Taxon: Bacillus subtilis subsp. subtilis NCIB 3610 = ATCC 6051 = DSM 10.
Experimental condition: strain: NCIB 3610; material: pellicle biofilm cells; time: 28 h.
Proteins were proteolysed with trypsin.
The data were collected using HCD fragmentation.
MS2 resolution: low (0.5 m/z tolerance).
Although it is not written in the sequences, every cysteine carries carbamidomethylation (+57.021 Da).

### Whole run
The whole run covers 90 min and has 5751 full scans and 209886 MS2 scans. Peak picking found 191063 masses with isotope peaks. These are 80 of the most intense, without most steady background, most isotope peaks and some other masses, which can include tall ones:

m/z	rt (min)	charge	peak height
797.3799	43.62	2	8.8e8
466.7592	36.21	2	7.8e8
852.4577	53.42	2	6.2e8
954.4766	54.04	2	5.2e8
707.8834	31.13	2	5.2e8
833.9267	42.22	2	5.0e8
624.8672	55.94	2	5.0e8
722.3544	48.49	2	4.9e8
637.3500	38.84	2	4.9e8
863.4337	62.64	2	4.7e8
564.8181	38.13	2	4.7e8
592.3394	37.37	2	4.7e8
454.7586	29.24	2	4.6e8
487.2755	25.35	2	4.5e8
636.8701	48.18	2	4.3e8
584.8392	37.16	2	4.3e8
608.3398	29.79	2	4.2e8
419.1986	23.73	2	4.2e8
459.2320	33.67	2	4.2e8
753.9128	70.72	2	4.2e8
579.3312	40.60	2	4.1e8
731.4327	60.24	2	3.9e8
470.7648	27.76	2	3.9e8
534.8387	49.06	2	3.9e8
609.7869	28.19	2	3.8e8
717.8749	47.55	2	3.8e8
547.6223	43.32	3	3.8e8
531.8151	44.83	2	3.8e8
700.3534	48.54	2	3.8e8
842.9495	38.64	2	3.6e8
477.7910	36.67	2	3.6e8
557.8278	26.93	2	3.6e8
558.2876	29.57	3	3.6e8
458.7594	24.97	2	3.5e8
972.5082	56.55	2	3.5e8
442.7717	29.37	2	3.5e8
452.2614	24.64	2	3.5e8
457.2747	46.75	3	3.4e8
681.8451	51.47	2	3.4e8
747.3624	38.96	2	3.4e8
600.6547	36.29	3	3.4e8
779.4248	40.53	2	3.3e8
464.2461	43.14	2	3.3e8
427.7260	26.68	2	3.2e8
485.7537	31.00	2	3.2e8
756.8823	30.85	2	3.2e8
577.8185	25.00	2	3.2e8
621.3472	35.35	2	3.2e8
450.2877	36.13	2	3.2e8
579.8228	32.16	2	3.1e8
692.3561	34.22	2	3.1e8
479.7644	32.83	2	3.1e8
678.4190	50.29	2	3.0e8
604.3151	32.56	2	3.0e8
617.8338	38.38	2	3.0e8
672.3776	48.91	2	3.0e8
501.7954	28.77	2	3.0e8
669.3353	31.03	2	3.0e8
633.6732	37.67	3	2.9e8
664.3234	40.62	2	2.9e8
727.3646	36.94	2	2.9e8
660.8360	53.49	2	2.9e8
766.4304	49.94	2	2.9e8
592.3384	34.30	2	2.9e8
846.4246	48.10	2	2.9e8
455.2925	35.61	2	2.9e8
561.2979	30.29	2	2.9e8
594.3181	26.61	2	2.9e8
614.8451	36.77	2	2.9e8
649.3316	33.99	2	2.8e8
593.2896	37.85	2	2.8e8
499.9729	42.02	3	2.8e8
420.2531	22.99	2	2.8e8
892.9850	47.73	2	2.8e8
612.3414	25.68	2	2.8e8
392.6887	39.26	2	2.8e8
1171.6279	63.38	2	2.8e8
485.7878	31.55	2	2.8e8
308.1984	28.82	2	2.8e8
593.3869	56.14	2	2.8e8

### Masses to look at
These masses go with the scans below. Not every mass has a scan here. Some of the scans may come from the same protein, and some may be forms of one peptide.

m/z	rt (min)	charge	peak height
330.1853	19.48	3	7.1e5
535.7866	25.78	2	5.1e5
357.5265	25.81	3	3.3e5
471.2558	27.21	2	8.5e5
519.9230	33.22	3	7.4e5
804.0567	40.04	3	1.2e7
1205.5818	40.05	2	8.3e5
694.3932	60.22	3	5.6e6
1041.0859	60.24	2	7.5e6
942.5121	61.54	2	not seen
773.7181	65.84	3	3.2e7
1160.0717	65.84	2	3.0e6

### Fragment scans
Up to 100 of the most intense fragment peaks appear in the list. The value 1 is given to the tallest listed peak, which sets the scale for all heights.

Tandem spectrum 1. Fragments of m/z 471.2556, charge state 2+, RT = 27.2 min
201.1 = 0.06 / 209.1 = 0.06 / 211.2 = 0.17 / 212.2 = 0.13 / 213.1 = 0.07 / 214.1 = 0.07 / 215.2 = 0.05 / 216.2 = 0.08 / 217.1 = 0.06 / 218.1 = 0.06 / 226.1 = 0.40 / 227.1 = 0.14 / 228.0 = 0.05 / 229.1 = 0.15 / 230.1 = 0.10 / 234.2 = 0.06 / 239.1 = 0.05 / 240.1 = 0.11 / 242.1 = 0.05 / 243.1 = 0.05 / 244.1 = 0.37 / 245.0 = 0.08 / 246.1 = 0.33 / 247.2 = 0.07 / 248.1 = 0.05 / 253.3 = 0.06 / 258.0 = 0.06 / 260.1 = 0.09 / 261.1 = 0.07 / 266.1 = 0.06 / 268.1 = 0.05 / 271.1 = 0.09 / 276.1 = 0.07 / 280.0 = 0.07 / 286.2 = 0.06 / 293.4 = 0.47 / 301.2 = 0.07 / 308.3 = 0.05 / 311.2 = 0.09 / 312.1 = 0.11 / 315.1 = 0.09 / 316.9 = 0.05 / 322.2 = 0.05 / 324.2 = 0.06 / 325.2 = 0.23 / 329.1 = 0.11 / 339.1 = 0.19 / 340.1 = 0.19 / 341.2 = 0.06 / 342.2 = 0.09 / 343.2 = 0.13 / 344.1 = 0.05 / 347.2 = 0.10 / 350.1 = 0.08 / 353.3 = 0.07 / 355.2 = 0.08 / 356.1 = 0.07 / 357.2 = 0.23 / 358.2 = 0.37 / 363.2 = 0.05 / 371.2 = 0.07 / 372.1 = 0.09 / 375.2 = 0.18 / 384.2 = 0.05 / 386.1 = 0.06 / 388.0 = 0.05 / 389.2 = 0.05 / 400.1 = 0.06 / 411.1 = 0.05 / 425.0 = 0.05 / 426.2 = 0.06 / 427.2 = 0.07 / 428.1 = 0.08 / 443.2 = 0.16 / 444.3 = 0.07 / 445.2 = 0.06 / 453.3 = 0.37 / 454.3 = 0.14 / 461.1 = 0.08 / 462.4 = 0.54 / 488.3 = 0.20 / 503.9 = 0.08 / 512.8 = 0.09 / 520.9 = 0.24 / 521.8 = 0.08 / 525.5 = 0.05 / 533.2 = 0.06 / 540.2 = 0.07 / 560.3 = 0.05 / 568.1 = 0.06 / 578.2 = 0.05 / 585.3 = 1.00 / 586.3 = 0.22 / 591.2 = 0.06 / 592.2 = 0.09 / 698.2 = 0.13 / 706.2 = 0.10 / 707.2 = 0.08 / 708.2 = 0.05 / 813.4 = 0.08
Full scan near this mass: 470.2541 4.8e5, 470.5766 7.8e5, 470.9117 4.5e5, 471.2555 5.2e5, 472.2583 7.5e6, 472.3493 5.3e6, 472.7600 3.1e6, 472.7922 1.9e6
Assigned peaks: y2+ 246.1, y3+ 375.2, y4+ 488.3, y5+ 585.3, y5++ 293.4, y7+ 813.4, b2+ 244.1, b3+ 357.2, y2-NH3+ 229.1, y3-NH3+ 358.2, b2-H2O+ 226.1, b3-H2O+ 339.1, b3-NH3+ 340.1, a3+ 329.1, p-H2O++ 462.4, y5+ iso1 586.3
Interpretation: QDIPIEAR
Assignment confidence: confident, 99%
Protein: Segregation and condensation protein A (scpA, P35154)

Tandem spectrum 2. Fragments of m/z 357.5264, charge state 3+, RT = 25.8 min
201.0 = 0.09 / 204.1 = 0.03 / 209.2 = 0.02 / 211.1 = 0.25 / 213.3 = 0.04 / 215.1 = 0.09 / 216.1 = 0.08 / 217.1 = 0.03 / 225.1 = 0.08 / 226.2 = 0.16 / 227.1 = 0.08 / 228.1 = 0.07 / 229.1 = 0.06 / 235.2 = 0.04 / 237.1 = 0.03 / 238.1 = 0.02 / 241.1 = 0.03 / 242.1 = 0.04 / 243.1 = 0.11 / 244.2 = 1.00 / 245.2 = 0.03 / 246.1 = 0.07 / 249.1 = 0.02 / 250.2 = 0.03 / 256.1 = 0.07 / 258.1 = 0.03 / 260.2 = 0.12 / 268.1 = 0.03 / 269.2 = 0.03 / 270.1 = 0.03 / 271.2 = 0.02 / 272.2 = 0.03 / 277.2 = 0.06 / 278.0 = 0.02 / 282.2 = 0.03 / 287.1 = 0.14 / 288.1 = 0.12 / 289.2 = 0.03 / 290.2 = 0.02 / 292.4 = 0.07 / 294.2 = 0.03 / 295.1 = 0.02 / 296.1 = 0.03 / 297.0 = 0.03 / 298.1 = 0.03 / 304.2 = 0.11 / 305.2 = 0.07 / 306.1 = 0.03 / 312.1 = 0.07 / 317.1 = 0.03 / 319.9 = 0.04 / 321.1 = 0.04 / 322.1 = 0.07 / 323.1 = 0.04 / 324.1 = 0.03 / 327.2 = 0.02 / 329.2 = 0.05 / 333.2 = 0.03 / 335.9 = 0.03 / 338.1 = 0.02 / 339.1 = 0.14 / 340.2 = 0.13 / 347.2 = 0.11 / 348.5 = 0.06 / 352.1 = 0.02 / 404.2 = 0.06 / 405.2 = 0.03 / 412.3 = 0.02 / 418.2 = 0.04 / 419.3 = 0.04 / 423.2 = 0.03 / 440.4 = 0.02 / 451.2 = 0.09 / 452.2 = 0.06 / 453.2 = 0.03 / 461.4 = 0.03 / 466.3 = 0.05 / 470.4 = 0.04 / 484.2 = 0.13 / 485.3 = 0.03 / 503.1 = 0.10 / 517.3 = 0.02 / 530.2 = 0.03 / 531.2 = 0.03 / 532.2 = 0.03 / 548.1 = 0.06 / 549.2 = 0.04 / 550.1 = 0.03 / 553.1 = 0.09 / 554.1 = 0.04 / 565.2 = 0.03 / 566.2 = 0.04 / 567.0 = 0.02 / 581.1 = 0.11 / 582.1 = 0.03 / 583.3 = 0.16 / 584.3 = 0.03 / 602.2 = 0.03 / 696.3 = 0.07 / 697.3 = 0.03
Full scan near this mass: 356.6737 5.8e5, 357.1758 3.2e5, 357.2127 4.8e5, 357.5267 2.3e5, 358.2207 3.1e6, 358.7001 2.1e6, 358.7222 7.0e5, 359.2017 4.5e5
Assigned peaks: y2+ 260.2, y3+ 347.2, y4+ 484.2, y5+ 583.3, b2+ 246.1, b4++ 244.2, y2-NH3+ or y4++ 243.1, y4+ iso1 485.3, y5+ iso1 584.3
Interpretation: MNEIVHSLK
Assignment confidence: confident, 99%
Protein: Segregation and condensation protein A (scpA, P35154)

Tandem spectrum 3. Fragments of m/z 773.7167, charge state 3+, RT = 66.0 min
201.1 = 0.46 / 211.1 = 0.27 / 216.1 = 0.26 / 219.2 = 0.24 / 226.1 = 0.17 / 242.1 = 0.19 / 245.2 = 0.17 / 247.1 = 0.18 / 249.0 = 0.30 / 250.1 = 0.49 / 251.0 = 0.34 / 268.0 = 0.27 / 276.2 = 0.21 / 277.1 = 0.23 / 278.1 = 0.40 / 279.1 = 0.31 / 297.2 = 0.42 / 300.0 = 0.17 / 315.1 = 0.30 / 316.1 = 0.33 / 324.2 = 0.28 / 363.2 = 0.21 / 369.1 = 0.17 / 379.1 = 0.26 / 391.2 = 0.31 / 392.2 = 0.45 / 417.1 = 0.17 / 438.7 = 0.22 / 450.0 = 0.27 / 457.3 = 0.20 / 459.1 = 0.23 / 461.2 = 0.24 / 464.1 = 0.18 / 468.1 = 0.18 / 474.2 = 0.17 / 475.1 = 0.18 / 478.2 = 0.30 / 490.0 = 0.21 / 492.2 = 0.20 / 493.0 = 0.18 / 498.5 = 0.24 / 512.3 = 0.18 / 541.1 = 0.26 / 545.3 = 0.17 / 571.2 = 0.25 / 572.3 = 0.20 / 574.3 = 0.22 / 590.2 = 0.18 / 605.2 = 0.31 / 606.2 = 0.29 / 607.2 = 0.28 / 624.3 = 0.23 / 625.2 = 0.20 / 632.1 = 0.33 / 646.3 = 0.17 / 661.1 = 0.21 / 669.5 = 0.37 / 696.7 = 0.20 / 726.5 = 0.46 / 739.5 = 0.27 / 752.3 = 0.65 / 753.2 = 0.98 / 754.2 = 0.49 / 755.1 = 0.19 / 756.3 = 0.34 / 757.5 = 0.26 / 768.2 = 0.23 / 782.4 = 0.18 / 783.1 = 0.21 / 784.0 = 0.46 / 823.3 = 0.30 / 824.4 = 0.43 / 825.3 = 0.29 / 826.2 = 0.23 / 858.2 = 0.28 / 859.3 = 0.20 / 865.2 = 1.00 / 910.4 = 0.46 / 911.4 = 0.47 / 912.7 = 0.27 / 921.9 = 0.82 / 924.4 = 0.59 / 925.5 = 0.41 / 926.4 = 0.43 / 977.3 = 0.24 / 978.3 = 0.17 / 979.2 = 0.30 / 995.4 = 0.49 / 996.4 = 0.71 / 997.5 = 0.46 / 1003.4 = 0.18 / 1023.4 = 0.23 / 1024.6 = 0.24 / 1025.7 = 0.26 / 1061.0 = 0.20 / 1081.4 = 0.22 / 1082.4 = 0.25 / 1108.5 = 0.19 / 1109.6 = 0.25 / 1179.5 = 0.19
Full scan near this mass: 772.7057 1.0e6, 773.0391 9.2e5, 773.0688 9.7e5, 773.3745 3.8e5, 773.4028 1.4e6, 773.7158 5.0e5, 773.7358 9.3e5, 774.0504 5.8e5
Assigned peaks: y2+ 276.2, y4+ 461.2, y5+ 624.3, y7+ 858.2, y8+ 995.4, y9+ 1108.5, y10+ 1179.5, y10++ 590.2, y12++ 669.5, y15++ 865.2, y16++ 921.9, b2+ 201.1, b3+ 315.1, b4+ 478.2
Interpretation: VTNYIYDLASALHSFYNAEK
Assignment confidence: confident, 99%
Protein: Arginine--tRNA ligase (argS, P46906)

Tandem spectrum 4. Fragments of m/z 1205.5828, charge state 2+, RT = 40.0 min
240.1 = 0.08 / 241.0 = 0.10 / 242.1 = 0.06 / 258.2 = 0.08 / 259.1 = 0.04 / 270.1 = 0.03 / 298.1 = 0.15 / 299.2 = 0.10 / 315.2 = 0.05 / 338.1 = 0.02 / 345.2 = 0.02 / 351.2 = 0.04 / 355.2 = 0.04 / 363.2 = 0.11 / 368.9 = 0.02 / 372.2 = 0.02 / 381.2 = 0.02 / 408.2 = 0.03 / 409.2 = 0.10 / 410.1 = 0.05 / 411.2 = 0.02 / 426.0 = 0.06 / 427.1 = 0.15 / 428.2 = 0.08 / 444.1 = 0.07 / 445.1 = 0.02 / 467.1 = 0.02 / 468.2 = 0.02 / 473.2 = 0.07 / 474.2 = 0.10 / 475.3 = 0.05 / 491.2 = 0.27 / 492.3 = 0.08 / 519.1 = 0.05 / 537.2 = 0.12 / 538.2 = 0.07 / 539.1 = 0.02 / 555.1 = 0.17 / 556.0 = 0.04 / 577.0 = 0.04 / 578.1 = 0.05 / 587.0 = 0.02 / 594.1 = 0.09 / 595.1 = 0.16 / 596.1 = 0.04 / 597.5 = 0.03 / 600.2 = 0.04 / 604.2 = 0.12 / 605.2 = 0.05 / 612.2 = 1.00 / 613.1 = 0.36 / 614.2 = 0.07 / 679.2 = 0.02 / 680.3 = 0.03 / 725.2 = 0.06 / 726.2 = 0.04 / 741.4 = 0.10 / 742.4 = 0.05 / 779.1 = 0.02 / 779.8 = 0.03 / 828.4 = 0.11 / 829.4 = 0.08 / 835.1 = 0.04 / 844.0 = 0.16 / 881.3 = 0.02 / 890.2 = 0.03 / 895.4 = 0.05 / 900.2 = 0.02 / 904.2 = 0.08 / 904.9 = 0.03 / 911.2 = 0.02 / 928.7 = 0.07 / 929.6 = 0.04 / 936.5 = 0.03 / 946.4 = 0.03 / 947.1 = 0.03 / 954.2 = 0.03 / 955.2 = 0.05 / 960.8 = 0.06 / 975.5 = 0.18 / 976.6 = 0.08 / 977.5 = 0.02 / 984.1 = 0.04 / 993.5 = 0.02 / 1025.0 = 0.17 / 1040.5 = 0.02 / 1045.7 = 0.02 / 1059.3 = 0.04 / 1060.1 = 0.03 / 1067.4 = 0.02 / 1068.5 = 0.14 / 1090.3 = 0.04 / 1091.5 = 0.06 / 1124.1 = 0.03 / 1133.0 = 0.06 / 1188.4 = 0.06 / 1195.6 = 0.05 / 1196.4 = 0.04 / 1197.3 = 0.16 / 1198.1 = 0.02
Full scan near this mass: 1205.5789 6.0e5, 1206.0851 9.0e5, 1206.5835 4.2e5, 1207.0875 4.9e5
Assigned peaks: y3+ 363.2, y4+ 491.2, y6+ 741.4, y7+ 828.4, y8+ 975.5, b3+ 298.1, b4+ 427.1, b5+ 555.1, b6+ 612.2, b7+ 725.2, y2-H2O+ 258.2, y3-H2O+ 345.2, y4-H2O+ 473.2, y4-NH3+ 474.2, b4-H2O+ 409.2, b5-H2O+ 537.2, b6-H2O+ 594.1, b6-NH3+ 595.1, a3+ 270.1, a10+ 993.5, y5+ or b12++ 604.2, y4+ iso1 492.3, b5+ iso1 556.0, b6-NH3+ iso1 596.1, b6+ iso1 613.1, y6+ iso1 742.4, y8+ iso1 976.6
Interpretation: (-17.03)-QGEEQGLKPAADLDFSHIQSEK
Assignment confidence: confident, 99%
Protein: Arginine--tRNA ligase (argS, P46906)

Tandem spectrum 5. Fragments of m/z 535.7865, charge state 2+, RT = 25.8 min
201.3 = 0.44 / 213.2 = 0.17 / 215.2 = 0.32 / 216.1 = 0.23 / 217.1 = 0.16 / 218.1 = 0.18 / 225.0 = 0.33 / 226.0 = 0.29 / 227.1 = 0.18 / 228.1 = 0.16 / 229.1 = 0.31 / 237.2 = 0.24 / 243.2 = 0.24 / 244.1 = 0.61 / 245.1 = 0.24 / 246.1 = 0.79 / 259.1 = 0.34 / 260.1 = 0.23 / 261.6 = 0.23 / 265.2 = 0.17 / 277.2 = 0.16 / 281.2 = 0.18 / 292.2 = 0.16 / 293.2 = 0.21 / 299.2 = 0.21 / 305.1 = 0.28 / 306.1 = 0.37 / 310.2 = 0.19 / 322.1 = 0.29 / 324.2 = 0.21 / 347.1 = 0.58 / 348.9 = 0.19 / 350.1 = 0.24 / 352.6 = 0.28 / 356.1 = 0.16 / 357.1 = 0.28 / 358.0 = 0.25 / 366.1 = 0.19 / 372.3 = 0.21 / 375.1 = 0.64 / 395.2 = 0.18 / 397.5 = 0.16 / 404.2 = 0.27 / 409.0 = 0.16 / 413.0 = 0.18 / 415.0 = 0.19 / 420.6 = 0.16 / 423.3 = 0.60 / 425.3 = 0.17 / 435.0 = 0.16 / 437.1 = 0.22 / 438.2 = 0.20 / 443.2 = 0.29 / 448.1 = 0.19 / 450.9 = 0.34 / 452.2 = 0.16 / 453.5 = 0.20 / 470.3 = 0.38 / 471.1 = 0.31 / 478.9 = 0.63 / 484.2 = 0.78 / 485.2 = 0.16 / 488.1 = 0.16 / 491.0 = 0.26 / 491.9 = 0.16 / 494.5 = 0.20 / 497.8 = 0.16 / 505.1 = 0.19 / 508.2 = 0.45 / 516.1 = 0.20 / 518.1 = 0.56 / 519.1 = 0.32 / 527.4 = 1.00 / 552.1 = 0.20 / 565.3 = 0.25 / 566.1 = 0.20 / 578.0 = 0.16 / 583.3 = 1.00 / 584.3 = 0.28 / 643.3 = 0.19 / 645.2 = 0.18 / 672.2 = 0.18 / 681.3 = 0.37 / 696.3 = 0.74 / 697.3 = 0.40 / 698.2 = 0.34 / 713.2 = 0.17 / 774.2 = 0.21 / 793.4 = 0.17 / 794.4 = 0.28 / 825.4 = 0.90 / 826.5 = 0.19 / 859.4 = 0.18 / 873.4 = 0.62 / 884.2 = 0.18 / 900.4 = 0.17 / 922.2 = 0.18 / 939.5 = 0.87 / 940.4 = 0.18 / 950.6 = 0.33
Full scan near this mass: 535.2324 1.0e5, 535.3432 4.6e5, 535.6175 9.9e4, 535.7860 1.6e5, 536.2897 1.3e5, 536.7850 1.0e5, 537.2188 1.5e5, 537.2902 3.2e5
Same neutral mass as scan 2, in a different charge state and at about the same time. The peaks in common include scan 2's b2+, y4+ and y5+.
Assigned peaks: y4+ 484.2, y5+ 583.3, y6+ 696.3, y7+ 825.4, y8+ 939.5, y8++ 470.3, b2+ 246.1, b3+ 375.1, b4+ 488.1, b2-NH3+ 229.1, b3-H2O+ 357.1, b7-H2O+ 793.4, a2+ 218.1, y3+ or a3+ 347.1, y4+ iso1 485.2, y5+ iso1 584.3, y6+ iso1 697.3, y7+ iso1 826.5, y8+ iso1 940.4
Interpretation: MNEIVHSLK
Assignment confidence: confident, 99%
Protein: Segregation and condensation protein A (scpA, P35154)

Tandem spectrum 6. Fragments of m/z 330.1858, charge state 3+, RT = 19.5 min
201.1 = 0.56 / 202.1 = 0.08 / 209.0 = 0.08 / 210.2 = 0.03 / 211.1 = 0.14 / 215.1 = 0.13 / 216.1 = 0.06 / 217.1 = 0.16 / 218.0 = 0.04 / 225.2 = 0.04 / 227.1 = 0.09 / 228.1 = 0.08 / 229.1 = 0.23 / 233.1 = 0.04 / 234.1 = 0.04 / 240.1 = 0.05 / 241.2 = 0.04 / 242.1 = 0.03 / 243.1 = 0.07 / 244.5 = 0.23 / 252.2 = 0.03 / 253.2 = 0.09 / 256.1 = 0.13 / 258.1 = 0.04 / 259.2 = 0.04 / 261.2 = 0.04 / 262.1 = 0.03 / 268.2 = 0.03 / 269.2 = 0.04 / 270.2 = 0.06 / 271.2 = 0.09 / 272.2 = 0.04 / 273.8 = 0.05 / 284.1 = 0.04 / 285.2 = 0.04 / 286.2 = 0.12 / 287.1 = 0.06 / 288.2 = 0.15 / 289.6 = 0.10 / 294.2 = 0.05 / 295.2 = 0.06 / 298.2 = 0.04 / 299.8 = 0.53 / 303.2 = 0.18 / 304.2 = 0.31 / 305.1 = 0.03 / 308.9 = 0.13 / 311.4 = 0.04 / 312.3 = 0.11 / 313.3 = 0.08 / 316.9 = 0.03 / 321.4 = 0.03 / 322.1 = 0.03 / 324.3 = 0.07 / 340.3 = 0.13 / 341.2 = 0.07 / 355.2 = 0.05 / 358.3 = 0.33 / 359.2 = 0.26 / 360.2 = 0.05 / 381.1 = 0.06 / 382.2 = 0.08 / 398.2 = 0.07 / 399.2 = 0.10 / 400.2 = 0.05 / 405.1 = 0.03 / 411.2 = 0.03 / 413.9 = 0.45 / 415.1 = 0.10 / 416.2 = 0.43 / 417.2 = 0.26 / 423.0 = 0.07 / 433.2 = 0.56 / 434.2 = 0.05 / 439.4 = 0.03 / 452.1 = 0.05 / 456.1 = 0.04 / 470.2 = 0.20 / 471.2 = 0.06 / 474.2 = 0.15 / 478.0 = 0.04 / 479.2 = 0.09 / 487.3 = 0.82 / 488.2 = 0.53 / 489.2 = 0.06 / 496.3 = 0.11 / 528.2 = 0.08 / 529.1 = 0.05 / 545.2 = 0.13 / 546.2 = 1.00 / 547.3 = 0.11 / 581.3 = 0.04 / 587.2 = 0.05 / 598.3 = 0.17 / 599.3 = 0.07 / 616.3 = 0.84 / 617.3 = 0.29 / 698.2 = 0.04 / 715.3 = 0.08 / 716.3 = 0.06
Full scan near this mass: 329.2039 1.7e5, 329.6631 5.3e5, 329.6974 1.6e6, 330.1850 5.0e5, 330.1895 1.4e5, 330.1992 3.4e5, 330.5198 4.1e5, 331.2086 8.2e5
Assigned peaks: y2+ 288.2, y3+ 416.2, y4+ 487.3, y5+ 616.3, y5++ 308.9, b3+ 258.1, y4++ or y6+++ 244.5, y5+ iso1 617.3
Interpretation: GSIDEAKIR
Assignment confidence: leaning, 80%
Also possible: RDTNILLSG (doubtful, 15%)
More than one sequence is compatible with the scan.

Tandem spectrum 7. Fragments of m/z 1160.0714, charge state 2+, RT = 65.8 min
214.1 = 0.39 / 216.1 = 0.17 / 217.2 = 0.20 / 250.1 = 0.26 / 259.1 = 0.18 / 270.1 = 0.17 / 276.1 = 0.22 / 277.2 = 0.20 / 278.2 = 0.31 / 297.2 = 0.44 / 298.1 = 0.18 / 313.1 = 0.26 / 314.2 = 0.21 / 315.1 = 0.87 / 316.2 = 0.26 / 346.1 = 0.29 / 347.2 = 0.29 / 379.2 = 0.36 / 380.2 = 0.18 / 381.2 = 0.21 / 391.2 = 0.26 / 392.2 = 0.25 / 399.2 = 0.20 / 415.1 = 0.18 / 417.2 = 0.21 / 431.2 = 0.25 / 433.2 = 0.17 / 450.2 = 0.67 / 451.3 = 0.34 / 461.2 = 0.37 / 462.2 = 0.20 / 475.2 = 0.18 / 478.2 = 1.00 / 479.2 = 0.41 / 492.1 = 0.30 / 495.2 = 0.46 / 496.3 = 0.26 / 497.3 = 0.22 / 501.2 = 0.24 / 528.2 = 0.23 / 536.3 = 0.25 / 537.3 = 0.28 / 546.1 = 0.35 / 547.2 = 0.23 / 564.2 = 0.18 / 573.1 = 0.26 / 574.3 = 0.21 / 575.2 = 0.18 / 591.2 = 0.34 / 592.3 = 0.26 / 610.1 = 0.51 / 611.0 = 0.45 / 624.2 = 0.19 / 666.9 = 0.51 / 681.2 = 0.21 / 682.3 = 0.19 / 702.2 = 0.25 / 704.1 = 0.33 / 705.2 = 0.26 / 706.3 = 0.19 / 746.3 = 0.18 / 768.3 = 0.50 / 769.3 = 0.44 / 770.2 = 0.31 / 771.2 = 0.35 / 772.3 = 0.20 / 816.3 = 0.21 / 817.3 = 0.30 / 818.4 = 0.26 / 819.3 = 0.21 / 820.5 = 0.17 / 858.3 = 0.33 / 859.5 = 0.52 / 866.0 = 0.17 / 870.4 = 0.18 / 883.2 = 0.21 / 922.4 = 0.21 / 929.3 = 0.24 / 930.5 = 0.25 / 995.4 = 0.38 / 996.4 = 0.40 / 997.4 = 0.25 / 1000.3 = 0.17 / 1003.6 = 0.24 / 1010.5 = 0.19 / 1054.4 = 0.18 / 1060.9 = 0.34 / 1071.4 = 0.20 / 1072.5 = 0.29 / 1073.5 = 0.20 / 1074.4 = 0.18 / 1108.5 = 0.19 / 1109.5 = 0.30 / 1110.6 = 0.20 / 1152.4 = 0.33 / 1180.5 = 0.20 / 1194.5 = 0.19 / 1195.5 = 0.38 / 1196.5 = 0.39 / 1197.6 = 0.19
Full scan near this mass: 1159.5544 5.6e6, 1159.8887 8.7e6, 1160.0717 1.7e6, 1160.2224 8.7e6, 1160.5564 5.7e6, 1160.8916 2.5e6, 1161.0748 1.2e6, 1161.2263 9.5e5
The same neutral mass as scan 3, in a different charge state and at about the same time. The peaks in common include scan 3's b3+, b4+, y2+, y4+, y5+, y7+, y8+ and y9+.
Assigned peaks: y2+ 276.1, y4+ 461.2, y5+ 624.2, y6+ 771.2, y7+ 858.3, y8+ 995.4, y9+ 1108.5, b3+ 315.1, b4+ 478.2, b5+ 591.2, b11-NH3+ 1194.5, a4+ 450.2, b4+ iso1 479.2, y6+ iso1 772.3
Interpretation: VTNYIYDLASALHSFYNAEK
Assignment confidence: confident, 99%
Protein: Arginine--tRNA ligase (argS, P46906)

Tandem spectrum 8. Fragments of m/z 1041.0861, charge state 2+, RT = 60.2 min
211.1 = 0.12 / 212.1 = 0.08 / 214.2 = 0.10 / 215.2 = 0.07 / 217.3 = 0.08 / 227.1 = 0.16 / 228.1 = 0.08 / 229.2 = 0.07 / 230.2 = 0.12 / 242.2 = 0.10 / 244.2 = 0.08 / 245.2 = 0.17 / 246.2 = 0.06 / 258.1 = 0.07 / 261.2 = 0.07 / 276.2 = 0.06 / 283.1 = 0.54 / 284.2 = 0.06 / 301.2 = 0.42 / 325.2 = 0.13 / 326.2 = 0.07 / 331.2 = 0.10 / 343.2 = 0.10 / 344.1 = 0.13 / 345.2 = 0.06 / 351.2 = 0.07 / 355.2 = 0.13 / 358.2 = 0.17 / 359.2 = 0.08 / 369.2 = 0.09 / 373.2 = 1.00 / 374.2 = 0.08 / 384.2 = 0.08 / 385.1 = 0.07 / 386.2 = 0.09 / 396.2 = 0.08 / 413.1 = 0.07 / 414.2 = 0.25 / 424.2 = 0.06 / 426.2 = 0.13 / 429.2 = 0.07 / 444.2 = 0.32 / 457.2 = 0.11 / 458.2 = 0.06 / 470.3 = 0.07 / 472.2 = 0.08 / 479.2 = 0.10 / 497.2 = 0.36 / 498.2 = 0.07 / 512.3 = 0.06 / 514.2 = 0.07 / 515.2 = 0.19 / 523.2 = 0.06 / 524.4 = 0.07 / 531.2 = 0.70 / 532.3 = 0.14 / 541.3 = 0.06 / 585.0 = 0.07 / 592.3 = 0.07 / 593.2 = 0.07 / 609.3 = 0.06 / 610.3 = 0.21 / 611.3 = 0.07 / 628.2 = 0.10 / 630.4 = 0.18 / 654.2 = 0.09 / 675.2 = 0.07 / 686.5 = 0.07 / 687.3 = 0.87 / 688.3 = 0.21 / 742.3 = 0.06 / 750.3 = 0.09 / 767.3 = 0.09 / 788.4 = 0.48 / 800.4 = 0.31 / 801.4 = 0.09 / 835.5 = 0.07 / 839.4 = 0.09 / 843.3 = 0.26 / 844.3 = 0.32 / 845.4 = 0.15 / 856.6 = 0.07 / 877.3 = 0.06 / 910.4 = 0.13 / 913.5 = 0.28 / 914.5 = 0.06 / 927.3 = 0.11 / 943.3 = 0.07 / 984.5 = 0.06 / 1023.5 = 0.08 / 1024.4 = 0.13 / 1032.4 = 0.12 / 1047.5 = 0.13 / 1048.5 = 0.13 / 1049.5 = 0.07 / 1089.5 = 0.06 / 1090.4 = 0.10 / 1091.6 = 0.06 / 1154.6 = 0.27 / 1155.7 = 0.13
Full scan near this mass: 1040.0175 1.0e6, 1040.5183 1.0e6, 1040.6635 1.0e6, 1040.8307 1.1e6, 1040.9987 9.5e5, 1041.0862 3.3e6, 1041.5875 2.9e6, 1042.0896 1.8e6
Assigned peaks: y2+ 276.2, y3+ 373.2, y4+ 444.2, y5+ 531.2, y6+ 630.4, y7+ 687.3, y8+ 800.4, y9+ 913.5, y11+ 1154.6, b3+ 301.2, b4+ 414.2, b5+ 515.2, b6+ 628.2, b7+ 742.3, b8+ 856.6, b9+ 927.3, y2-H2O+ 258.1, y3-H2O+ 355.2, y4-H2O+ 426.2, y5-NH3+ 514.2, b3-H2O+ 283.1, b4-H2O+ 396.2, b5-H2O+ 497.2, b6-H2O+ 610.3, b8-NH3+ 839.4, b9-NH3+ 910.4, a4+ 386.2, y3+ iso1 374.2, y5+ iso1 532.3, y7+ iso1 688.3, y8+ iso1 801.4, y9+ iso1 914.5, y11+ iso1 1155.7
Interpretation: ATQITLNNALQLIGVSAPEK
Assignment confidence: confident, 99%
Protein: Arginine--tRNA ligase (argS, P46906)

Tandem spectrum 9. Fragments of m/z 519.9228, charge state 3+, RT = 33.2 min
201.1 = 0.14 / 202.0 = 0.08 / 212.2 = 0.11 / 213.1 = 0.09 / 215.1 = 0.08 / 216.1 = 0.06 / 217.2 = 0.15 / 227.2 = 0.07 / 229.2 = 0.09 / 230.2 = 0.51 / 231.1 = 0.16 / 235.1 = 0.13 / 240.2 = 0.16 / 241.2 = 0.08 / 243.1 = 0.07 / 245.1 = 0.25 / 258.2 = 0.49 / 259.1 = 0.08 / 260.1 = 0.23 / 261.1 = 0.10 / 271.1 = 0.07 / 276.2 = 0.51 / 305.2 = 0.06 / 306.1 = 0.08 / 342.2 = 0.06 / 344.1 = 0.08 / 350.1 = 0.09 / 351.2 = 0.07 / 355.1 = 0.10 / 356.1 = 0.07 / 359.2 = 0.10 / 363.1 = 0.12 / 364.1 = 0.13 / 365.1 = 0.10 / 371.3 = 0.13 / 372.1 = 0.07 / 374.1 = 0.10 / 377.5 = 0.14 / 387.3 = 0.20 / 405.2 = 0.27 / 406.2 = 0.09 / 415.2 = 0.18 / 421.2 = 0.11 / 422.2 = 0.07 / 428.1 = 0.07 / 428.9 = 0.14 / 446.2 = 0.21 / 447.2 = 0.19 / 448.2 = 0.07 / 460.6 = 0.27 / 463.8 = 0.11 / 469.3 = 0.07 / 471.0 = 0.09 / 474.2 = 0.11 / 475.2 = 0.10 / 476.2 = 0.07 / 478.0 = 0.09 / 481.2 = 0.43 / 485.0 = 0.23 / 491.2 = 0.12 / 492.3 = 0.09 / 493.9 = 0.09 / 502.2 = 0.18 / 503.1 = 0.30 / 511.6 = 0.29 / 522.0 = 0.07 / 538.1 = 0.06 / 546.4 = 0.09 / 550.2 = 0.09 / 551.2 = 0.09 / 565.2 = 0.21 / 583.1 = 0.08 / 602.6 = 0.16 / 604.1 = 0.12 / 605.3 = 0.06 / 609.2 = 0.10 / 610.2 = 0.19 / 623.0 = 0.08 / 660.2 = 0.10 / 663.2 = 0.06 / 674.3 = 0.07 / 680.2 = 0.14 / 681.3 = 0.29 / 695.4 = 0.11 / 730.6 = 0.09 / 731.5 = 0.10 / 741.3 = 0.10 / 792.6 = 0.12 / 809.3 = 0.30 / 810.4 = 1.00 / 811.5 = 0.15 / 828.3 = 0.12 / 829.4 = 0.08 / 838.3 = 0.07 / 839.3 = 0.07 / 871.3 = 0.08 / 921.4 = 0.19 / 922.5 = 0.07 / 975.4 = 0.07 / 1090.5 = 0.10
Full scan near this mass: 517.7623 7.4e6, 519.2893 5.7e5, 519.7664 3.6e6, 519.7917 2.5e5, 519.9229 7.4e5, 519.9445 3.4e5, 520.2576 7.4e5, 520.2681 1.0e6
Relative to scan 4, this peptide measures about 852.40 Da lighter. Shared peaks include scan 4's y3+, y4+, y6+, y7+ and y8+.
Assigned peaks: y2+ 276.2, y3+ 363.1, y4+ 491.2, y5+ 604.1, y6+ 741.3, y7+ 828.3, y8+ 975.4, y9+ 1090.5, y10++ 602.6, y12++ 695.4, b3+ 240.2, b4+ 355.1, b6+ 583.1, b9++ 478.0, y2-H2O+ 258.2, b6-H2O+ 565.2, a3+ 212.2, y5+ iso1 605.3
Interpretation: PAADLDFSHIQSEK
Assignment confidence: confident, 99%
Protein: Arginine--tRNA ligase (argS, P46906)

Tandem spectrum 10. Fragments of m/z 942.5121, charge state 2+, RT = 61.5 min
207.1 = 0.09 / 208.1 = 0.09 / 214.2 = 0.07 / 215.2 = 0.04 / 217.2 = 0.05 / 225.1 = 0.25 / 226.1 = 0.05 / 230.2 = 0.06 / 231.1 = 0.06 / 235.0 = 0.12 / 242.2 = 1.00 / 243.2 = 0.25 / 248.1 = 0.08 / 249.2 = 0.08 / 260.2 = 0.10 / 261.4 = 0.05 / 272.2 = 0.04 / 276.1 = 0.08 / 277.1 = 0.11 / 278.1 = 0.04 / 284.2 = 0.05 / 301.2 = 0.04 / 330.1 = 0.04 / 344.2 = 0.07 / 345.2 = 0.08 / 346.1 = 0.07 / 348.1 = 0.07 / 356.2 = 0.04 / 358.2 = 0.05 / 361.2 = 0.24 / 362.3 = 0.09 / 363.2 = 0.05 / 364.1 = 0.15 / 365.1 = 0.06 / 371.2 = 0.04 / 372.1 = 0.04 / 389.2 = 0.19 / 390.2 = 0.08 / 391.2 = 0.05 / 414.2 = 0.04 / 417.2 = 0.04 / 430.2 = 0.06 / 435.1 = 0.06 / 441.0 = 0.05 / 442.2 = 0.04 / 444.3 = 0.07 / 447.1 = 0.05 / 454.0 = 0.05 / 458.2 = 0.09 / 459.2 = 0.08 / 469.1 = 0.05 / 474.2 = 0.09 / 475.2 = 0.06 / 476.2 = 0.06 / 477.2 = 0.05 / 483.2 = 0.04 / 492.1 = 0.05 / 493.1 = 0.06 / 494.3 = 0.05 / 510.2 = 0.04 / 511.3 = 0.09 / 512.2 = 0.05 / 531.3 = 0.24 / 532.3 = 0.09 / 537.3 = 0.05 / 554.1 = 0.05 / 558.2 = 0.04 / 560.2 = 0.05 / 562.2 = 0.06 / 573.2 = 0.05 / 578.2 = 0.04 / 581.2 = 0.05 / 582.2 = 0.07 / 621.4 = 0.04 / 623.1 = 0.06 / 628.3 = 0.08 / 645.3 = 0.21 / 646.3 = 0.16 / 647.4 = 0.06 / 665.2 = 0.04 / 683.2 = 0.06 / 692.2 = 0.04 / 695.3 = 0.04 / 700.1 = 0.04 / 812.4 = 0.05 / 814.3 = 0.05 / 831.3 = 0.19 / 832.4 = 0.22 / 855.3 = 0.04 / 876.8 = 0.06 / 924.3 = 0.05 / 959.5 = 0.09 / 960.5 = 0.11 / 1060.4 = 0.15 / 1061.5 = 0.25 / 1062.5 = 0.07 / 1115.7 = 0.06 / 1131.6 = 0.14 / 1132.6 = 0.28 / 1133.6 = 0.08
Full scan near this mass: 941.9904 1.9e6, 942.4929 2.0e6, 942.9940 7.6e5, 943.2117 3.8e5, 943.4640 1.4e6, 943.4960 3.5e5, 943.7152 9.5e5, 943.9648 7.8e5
Assigned peaks: none made
Interpretation: not identified

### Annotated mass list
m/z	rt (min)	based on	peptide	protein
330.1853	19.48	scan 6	GSIDEAKIR (uncertain)	-
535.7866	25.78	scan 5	MNEIVHSLK	scpA
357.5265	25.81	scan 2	MNEIVHSLK	scpA
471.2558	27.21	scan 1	QDIPIEAR	scpA
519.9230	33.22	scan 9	PAADLDFSHIQSEK	argS
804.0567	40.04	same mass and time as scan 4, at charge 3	(-17.03)-QGEEQGLKPAADLDFSHIQSEK	argS
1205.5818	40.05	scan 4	(-17.03)-QGEEQGLKPAADLDFSHIQSEK	argS
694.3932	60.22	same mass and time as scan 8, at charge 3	ATQITLNNALQLIGVSAPEK	argS
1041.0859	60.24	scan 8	ATQITLNNALQLIGVSAPEK	argS
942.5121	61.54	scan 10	no label	-
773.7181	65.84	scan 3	VTNYIYDLASALHSFYNAEK	argS
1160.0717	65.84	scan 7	VTNYIYDLASALHSFYNAEK	argS

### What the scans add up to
- Scans 1, 2 and 5: 2 peptides of Segregation and condensation protein A (scpA, P35154). These scans cover residues 177-193 of its 251 residues.
- Scans 3, 4, 7, 8 and 9: 4 peptides of Arginine--tRNA ligase (argS, P46906). These scans cover residues 450-471, 498-517 and 536-555 of its 556 residues.